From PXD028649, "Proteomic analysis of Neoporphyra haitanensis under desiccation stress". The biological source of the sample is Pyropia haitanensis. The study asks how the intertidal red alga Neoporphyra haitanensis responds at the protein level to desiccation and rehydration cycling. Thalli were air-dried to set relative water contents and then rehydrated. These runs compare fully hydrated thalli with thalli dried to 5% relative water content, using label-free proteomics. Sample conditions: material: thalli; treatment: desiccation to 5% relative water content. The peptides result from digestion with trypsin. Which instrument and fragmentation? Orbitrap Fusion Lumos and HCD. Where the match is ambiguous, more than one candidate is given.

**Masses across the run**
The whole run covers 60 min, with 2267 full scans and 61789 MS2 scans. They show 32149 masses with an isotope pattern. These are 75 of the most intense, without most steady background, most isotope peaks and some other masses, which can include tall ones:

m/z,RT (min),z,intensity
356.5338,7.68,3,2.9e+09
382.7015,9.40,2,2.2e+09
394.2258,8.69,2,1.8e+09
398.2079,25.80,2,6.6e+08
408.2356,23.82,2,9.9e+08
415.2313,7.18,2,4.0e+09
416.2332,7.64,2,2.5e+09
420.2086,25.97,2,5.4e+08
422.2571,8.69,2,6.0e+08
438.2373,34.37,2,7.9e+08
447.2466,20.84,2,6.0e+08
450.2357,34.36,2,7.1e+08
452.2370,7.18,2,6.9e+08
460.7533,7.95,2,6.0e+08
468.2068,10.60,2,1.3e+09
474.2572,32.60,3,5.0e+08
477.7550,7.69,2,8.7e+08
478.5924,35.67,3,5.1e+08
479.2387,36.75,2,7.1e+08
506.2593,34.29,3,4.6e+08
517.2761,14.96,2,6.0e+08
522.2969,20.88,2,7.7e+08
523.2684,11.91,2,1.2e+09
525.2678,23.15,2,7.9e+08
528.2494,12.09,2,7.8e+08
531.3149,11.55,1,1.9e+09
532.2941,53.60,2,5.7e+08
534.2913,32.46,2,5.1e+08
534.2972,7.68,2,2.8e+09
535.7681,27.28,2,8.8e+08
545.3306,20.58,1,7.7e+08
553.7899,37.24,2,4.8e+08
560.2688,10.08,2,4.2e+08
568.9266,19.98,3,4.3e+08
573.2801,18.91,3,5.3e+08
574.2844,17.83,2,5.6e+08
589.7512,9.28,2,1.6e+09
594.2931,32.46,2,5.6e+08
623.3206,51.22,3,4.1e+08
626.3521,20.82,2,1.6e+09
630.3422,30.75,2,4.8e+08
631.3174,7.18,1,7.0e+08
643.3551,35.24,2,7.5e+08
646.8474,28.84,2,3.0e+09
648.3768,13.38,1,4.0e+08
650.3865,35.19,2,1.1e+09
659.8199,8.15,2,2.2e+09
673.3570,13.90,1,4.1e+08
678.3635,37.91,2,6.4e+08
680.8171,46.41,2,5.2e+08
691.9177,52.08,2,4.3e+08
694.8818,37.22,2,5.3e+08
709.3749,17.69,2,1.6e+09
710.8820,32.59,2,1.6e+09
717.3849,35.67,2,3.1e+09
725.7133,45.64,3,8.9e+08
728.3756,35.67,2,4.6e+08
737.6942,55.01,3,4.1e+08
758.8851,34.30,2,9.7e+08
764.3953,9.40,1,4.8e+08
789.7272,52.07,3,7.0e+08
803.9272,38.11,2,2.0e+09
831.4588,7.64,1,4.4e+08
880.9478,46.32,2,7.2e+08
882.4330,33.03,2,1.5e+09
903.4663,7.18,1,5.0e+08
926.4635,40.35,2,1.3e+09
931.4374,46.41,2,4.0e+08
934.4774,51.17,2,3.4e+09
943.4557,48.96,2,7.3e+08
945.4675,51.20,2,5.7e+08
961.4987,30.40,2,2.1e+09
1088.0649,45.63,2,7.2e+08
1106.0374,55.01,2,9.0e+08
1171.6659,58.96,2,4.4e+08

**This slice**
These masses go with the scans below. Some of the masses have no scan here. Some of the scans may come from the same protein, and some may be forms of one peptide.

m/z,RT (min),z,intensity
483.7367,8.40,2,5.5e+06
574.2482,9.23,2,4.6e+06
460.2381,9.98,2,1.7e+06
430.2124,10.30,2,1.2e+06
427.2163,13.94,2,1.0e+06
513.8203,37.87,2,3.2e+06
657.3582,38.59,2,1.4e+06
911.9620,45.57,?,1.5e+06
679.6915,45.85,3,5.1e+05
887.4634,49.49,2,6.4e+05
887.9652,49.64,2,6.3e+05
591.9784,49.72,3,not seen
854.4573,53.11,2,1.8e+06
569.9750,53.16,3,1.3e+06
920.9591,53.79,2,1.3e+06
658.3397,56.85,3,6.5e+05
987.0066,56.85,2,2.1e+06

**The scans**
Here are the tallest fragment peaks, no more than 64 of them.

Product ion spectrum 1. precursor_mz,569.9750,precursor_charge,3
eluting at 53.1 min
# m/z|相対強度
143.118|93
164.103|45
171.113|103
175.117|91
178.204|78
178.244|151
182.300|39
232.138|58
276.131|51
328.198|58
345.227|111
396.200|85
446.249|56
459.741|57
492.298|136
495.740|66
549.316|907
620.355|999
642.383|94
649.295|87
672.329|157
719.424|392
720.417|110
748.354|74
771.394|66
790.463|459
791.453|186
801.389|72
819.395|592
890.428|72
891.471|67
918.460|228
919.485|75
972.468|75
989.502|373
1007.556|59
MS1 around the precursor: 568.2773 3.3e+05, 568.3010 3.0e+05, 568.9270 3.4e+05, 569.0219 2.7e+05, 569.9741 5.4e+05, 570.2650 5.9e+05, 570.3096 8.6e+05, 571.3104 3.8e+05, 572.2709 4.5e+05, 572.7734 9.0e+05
Proposed peptide: GLKEEDFVAVAGFLGR, confident, 99%
Protein: glycine hydroxymethyltransferase (A0A344TB00, Pyropia haitanensis)
Peak annotations: 175.117 y1, 232.138 y2, 345.227 y3, 492.298 y4, 549.316 y5, 620.355 y6, 719.424 y7, 790.463 y8, 171.113 b2, 672.329 b6, 819.395 b7, 918.460 b8, 459.741 b8^2, 989.502 b9, 328.198 y3-17, 801.389 b7-18, 972.468 b9-17, 143.118 a2

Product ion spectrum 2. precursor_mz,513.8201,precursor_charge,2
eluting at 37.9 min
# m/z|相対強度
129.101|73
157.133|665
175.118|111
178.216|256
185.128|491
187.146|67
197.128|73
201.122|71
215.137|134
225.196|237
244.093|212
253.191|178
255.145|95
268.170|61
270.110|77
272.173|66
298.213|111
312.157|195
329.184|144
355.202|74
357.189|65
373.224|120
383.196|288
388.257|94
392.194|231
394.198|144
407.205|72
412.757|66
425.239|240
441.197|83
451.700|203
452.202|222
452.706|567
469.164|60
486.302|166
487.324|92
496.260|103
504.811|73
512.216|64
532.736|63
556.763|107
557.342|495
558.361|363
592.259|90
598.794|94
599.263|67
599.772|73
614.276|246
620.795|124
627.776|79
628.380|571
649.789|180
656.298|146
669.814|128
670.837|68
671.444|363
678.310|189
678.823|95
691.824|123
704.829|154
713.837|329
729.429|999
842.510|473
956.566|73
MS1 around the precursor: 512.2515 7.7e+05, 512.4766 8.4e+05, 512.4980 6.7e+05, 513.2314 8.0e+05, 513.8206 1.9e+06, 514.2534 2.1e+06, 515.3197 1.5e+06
Proposed peptide: ALLTAALTPR, confident, 99%
Protein: Uncharacterized protein (I4F81_000713, A0ACC3BJF5, Pyropia yezoensis)
Peak annotations: 175.118 y1, 272.173 y2, 373.224 y3, 486.302 y4, 557.342 y5, 628.380 y6, 729.429 y7, 842.510 y8, 185.128 b2, 298.213 b3, 255.145 y2-17, 412.757 y8-18^2, 157.133 a2, 504.811 p-18^2

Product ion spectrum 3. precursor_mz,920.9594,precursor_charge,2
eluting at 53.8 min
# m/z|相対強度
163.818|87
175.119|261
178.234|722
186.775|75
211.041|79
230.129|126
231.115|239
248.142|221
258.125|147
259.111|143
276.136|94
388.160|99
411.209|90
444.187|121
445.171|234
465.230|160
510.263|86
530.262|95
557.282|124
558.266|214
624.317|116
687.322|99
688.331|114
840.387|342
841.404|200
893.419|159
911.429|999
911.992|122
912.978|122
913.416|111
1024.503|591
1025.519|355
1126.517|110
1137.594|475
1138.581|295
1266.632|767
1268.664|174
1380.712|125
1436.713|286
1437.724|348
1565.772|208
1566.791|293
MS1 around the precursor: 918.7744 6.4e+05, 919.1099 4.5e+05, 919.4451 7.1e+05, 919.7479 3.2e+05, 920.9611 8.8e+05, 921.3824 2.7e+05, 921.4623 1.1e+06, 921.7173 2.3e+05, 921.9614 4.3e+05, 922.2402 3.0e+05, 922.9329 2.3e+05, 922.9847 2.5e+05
Proposed peptide: QFEGIELIASENFTSR, confident, 99%
Protein: glycine hydroxymethyltransferase (A0A344TB00, Pyropia haitanensis)
Peak annotations: 175.119 y1, 510.263 y4, 624.317 y5, 840.387 y7, 911.429 y8, 1024.503 y9, 1137.594 y10, 1266.632 y11, 1436.713 y13, 1565.772 y14, 276.136 b2, 893.419 y8-18, 258.125 b2-18, 259.111 b2-17, 444.187 b4-18, 445.171 b4-17, 557.282 b5-18, 558.266 b5-17, 248.142 a2, 1437.724 y13 M+1

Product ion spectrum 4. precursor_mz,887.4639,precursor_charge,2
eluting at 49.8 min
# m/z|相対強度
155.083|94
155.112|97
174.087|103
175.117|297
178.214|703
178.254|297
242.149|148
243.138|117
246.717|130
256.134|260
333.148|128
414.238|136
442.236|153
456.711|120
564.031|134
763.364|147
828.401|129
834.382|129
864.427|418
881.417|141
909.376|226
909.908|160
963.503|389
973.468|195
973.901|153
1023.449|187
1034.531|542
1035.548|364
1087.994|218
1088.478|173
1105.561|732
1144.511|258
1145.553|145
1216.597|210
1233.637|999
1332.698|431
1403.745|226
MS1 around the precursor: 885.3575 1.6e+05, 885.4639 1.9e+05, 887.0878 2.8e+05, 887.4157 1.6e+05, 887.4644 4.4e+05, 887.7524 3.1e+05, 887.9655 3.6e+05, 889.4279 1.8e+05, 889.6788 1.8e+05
Proposed peptide: AGIEAVQAAVTQEMTVR, confident, 99%
Protein: Uncharacterized protein (I4F81_000713, A0ACC3BJF5, Pyropia yezoensis)
Peak annotations: 175.117 y1, 763.364 y6, 864.427 y7, 963.503 y8, 1034.531 y9, 1105.561 y10, 1233.637 y11, 1332.698 y12, 1403.745 y13, 242.149 b3, 442.236 b5, 1216.597 y11-17, 414.238 a5

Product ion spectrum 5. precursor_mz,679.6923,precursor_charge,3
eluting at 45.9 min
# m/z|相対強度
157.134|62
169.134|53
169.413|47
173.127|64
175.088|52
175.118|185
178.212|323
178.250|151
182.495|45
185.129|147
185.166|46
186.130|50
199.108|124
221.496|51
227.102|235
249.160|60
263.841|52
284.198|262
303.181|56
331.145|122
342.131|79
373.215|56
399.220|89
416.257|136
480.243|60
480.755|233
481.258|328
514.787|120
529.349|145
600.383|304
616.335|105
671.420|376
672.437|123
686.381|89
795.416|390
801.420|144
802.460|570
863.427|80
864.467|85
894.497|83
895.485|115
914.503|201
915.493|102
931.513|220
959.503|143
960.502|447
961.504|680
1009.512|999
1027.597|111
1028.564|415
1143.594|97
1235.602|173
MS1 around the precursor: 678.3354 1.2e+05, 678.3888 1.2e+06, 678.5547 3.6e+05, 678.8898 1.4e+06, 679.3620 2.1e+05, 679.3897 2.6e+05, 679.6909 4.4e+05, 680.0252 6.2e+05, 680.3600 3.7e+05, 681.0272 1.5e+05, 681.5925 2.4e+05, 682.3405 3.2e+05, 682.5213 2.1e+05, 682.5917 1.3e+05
Proposed peptide: AGNRPLADVDPEMAALIQR, confident, 99%
Protein: glycine hydroxymethyltransferase (A0A344TB00, Pyropia haitanensis)
Peak annotations: 175.118 y1, 303.181 y2, 416.257 y3, 529.349 y4, 600.383 y5, 671.420 y6, 802.460 y7, 931.513 y8, 1028.564 y9, 514.787 y9^2, 1143.594 y10, 399.220 b4, 795.416 b8, 894.497 b9, 1009.512 b10, 1235.602 b12, 157.134 internal-LA-28, 185.129 internal-LA, 199.108 internal-PE-28, 227.102 internal-PE, 342.131 internal-DPE

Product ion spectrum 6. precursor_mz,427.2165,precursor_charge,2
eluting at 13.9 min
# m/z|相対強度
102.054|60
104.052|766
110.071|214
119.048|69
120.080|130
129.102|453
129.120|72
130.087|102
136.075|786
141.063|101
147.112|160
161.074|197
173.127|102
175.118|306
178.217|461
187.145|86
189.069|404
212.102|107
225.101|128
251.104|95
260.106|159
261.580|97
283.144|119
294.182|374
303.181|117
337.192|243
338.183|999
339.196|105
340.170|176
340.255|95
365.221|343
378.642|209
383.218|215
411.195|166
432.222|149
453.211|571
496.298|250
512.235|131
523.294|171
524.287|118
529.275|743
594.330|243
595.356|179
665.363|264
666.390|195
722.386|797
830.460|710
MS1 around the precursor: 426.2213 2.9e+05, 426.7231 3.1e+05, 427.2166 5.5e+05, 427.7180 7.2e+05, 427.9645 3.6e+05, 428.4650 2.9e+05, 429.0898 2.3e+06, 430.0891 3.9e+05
Proposed peptide: MGAASAAFK, confident, 99%
Protein: Uncharacterized protein (I4F81_000713, A0ACC3BJF5, Pyropia yezoensis)
Peak annotations: 147.112 y1, 294.182 y2, 365.221 y3, 523.294 y5, 594.330 y6, 665.363 y7, 722.386 y8, 189.069 b2, 260.106 b3, 129.102 y1-18, 130.087 y1-17, 161.074 a2, 104.052 immonium M, 120.080 immonium F

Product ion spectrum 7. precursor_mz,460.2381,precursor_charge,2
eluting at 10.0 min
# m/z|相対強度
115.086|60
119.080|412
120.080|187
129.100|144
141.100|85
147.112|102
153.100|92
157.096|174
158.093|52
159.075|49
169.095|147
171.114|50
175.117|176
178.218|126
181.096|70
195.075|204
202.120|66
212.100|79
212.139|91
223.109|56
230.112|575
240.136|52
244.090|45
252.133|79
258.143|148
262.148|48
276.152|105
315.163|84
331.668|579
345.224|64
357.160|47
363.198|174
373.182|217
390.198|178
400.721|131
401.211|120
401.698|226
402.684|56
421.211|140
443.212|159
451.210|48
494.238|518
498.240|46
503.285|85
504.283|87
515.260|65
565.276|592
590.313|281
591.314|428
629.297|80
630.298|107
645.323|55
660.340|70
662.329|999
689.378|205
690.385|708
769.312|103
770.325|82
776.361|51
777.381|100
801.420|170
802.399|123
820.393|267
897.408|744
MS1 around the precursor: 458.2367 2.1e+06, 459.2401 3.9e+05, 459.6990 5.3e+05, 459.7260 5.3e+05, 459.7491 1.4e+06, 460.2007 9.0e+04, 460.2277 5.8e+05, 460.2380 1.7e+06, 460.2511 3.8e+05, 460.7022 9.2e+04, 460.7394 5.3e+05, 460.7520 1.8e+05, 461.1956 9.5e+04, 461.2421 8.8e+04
Proposed peptide: VGTPAMTSR, confident, 98%
Protein: glycine hydroxymethyltransferase (A0A344TB00, Pyropia haitanensis)
Peak annotations: 175.117 y1, 262.148 y2, 363.198 y3, 494.238 y4, 565.276 y5, 662.329 y6, 331.668 y6^2, 820.393 y8, 157.096 b2, 258.143 b3, 158.093 y1-17, 373.182 y7-18^2, 802.399 y8-18, 401.698 y8-18^2, 240.136 b3-18, 129.100 a2

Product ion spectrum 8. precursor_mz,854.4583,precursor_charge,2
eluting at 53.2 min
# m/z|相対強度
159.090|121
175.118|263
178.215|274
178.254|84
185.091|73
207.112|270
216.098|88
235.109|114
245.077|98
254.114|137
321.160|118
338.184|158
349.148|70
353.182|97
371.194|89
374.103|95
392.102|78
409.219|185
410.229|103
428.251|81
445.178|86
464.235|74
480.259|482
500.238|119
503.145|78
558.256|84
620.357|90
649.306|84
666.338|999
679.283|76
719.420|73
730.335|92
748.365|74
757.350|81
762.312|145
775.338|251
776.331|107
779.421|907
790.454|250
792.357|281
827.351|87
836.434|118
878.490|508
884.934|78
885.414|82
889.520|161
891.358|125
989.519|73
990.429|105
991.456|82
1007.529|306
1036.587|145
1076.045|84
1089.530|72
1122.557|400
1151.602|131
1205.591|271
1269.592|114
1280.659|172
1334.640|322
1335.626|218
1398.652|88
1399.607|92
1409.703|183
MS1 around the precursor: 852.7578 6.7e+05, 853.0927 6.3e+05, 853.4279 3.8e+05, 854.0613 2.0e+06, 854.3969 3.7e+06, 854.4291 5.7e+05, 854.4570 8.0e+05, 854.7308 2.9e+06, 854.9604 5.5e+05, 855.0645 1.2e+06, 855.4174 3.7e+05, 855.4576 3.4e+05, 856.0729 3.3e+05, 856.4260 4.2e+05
The same neutral mass as scan 1, at another charge and at about the same time. Shared peaks include that scan's y1, y6, y7 and y8.
Proposed peptide: GLKEEDFVAVAGFLGR, fairly confident, 90%
Protein: glycine hydroxymethyltransferase (A0A344TB00, Pyropia haitanensis)
Peak annotations: 175.118 y1, 620.357 y6, 719.420 y7, 790.454 y8, 889.520 y9, 1036.587 y10, 1151.602 y11, 1280.659 y12, 1409.703 y13, 428.251 b4
Probably co-isolated: AYNTDNLPSSVEM(+15.99)DEVIWAAYR [z=3] - 235.109 b2, 338.184 y2, 349.148 b3, 409.219 y3, 666.338 y5, 779.421 y6, 878.490 y7, 1007.529 y8, 1122.557 y9, 1269.592 y10

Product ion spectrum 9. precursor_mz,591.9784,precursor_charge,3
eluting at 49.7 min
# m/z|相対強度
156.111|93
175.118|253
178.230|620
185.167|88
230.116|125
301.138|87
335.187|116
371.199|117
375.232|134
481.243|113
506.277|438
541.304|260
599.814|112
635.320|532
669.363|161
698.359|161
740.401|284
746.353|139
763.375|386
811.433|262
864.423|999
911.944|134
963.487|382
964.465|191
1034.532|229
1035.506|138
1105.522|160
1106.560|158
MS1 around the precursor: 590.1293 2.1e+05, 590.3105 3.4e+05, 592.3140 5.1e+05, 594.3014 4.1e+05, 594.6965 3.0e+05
The same neutral mass as scan 4, in a different charge state and at about the same time. Recurring here: that scan's y1, y6, y7, y8 and y9.
Proposed peptide: AGIEAVQAAVTQEMTVR, confident, 99%
Protein: Uncharacterized protein (I4F81_000713, A0ACC3BJF5, Pyropia yezoensis)
Peak annotations: 175.118 y1, 375.232 y3, 506.277 y4, 635.320 y5, 763.375 y6, 864.423 y7, 963.487 y8, 1034.532 y9, 371.199 b4, 541.304 b6, 669.363 b7, 740.401 b8, 811.433 b9, 746.353 y6-17, 230.116 internal-TQ

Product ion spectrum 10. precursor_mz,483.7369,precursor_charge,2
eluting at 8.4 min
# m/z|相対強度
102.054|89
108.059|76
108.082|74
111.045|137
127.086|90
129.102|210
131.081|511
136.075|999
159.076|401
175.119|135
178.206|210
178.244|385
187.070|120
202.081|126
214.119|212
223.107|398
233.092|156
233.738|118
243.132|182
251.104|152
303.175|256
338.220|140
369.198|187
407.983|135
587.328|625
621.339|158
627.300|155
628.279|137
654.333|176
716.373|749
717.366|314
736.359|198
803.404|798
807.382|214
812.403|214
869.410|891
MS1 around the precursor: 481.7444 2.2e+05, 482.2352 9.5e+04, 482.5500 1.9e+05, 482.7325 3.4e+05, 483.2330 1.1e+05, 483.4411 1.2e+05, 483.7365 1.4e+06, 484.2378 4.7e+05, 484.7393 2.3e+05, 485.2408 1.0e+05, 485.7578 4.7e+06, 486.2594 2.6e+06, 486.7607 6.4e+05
Proposed peptide: YSEGQVGAR, fairly confident, 90%
Protein: glycine hydroxymethyltransferase (A0A344TB00, Pyropia haitanensis)
Peak annotations: 175.119 y1, 303.175 y3, 587.328 y6, 716.373 y7, 803.404 y8, 251.104 b2, 233.092 b2-18, 223.107 a2, 159.076 internal-EG-28, 187.070 internal-EG, 102.054 immonium E, 136.075 immonium Y

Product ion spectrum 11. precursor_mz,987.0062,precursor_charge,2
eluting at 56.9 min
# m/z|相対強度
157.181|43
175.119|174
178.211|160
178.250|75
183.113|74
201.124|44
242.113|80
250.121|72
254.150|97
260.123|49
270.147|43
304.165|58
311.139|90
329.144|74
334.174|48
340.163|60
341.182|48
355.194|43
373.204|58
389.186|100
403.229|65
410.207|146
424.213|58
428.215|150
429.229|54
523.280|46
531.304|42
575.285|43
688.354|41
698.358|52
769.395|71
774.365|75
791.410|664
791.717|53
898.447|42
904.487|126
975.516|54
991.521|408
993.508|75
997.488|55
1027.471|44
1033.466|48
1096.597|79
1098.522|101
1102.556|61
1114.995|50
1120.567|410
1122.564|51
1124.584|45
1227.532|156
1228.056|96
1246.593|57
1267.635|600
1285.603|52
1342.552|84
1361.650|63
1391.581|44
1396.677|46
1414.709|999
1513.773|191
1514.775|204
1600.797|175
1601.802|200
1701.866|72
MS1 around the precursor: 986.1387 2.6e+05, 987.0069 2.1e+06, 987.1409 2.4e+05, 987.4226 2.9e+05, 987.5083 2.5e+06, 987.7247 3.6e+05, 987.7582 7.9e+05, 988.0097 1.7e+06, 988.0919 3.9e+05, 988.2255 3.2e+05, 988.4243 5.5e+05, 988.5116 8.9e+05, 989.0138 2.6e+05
Proposed peptide: ISATSVFFESLPYQVER, confident, 99%
Protein: glycine hydroxymethyltransferase (A0A344TB00, Pyropia haitanensis)
Peak annotations: 175.119 y1, 304.165 y2, 403.229 y3, 791.410 y6, 904.487 y7, 991.521 y8, 1120.567 y9, 1267.635 y10, 1414.709 y11, 1513.773 y12, 1600.797 y13, 1701.866 y14, 201.124 b2, 373.204 b4, 774.365 y6-17, 1102.556 y9-18, 1396.677 y11-18, 183.113 b2-18, 254.150 b3-18, 355.194 b4-18, 688.354 b7-18, 242.113 internal-SAT-18, 260.123 internal-SAT, 389.186 internal-PYQ, 1514.775 y12 M+1, 1601.802 y13 M+1

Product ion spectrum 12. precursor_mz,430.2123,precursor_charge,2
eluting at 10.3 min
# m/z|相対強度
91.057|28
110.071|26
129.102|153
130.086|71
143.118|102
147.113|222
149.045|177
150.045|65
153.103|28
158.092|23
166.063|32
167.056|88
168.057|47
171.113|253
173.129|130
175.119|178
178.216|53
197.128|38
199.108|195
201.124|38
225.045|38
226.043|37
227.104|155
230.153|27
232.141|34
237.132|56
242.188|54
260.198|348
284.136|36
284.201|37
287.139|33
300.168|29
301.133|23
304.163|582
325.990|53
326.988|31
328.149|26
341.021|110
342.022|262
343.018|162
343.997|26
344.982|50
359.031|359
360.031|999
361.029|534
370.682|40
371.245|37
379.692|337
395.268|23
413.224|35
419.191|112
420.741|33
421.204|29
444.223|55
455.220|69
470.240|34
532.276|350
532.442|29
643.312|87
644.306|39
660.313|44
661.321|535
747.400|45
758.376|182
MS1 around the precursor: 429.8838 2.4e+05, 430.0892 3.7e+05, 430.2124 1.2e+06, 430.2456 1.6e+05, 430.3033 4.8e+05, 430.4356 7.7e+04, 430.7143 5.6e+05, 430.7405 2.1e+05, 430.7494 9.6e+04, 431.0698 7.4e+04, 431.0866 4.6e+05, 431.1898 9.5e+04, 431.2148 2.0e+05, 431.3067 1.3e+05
Proposed peptide: TPELDER, confident, 99%
Protein: Uncharacterized protein (I4F81_000713, A0ACC3BJF5, Pyropia yezoensis)
Peak annotations: 175.119 y1, 304.163 y2, 419.191 y3, 532.276 y4, 661.321 y5, 758.376 y6, 379.692 y6^2, 199.108 b2, 328.149 b3, 158.092 y1-17, 287.139 y2-17, 643.312 y5-18, 370.682 y6-18^2, 171.113 a2, 421.204 p-18^2, 455.220 internal-PELD

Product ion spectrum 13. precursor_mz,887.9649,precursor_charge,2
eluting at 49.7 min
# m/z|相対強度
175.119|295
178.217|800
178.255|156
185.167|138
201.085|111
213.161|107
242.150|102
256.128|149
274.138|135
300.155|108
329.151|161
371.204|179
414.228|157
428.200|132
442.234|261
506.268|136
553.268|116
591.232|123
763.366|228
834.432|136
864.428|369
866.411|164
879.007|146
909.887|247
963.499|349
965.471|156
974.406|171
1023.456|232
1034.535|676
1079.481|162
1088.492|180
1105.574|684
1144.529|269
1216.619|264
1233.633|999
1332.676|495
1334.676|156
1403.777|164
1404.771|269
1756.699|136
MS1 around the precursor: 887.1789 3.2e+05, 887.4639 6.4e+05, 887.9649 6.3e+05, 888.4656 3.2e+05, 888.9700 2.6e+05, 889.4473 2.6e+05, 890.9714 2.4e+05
Proposed peptide: AGIEAVQAAVTQEMTVR via the M+1 peak, confident, 99%
Protein: Uncharacterized protein (I4F81_000713, A0ACC3BJF5, Pyropia yezoensis)
Peak annotations: 175.119 y1, 506.268 y4, 763.366 y6, 864.428 y7, 963.499 y8, 1034.535 y9, 1105.574 y10, 1233.633 y11, 1332.676 y12, 242.150 b3, 442.234 b5, 1216.619 y11-17, 300.155 internal-GIE

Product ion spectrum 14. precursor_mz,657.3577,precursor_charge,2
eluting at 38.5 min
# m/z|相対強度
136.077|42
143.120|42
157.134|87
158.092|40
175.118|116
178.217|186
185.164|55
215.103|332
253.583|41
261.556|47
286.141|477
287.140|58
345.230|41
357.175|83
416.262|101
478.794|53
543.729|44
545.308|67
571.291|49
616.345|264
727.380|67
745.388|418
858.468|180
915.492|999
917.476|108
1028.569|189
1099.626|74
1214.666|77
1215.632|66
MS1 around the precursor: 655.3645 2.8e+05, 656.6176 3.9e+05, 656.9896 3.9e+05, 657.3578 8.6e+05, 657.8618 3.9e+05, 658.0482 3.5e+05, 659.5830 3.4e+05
Proposed peptide: VDALGLEAEAVAR, confident, 99%
Protein: Uncharacterized protein (I4F81_000713, A0ACC3BJF5, Pyropia yezoensis)
Peak annotations: 175.118 y1, 345.230 y3, 416.262 y4, 545.308 y5, 616.345 y6, 745.388 y7, 858.468 y8, 915.492 y9, 1028.569 y10, 1099.626 y11, 215.103 b2, 286.141 b3, 158.092 y1-17, 727.380 y7-18

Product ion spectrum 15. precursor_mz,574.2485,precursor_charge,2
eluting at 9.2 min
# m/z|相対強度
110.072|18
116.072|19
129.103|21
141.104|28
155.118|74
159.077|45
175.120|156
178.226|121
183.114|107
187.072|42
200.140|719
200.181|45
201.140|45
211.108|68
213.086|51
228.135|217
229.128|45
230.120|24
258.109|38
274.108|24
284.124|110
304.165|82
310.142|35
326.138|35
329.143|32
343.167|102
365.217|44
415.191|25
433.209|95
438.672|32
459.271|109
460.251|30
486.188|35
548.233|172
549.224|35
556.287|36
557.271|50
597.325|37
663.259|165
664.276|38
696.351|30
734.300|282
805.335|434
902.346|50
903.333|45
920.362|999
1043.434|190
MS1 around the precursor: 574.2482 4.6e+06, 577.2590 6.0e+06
Proposed peptide: NLDAADDEER, confident, 99%
Protein: Uncharacterized protein (I4F81_000713, A0ACC3BJF5, Pyropia yezoensis)
Peak annotations: 175.120 y1, 304.165 y2, 433.209 y3, 548.233 y4, 663.259 y5, 734.300 y6, 805.335 y7, 920.362 y8, 228.135 b2, 343.167 b3, 415.191 y3-18, 902.346 y8-18, 903.333 y8-17, 211.108 b2-17, 326.138 b3-17, 200.140 a2, 159.077 internal-DA-28, 187.072 internal-DA, 258.109 internal-DAA

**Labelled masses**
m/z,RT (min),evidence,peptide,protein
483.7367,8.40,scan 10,YSEGQVGAR,glycine hydroxymethyltransferase (A0A344TB00)
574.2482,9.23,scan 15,NLDAADDEER,Uncharacterized protein (A0ACC3BJF5)
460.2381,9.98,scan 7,VGTPAMTSR,glycine hydroxymethyltransferase (A0A344TB00)
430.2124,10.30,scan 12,TPELDER,Uncharacterized protein (A0ACC3BJF5)
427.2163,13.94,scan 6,MGAASAAFK,Uncharacterized protein (A0ACC3BJF5)
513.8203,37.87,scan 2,ALLTAALTPR,Uncharacterized protein (A0ACC3BJF5)
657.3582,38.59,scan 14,VDALGLEAEAVAR,Uncharacterized protein (A0ACC3BJF5)
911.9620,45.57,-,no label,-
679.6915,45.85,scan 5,AGNRPLADVDPEMAALIQR,glycine hydroxymethyltransferase (A0A344TB00)
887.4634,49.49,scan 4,AGIEAVQAAVTQEMTVR,Uncharacterized protein (A0ACC3BJF5)
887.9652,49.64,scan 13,AGIEAVQAAVTQEMTVR via the M+1 peak,Uncharacterized protein (A0ACC3BJF5)
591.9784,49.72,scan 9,AGIEAVQAAVTQEMTVR,Uncharacterized protein (A0ACC3BJF5)
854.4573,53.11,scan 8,GLKEEDFVAVAGFLGR,glycine hydroxymethyltransferase (A0A344TB00)
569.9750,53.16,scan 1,GLKEEDFVAVAGFLGR,glycine hydroxymethyltransferase (A0A344TB00)
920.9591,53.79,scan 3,QFEGIELIASENFTSR,glycine hydroxymethyltransferase (A0A344TB00)
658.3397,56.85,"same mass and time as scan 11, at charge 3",ISATSVFFESLPYQVER,glycine hydroxymethyltransferase (A0A344TB00)
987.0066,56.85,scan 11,ISATSVFFESLPYQVER,glycine hydroxymethyltransferase (A0A344TB00)

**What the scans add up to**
- Scans 1, 3, 5, 7, 8, 10 and 11: 6 peptides of glycine hydroxymethyltransferase (A0A344TB00, Pyropia haitanensis). These scans cover residues 18-36, 41-56, 70-78, 157-173 and 391-415 of its 465 residues.
- Scans 2, 4, 6, 9, 12, 13, 14 and 15: 6 peptides of Uncharacterized protein (I4F81_000713, A0ACC3BJF5, Pyropia yezoensis). These scans cover residues 194-229, 308-314, 316-325 and 368-380 of its 441 residues.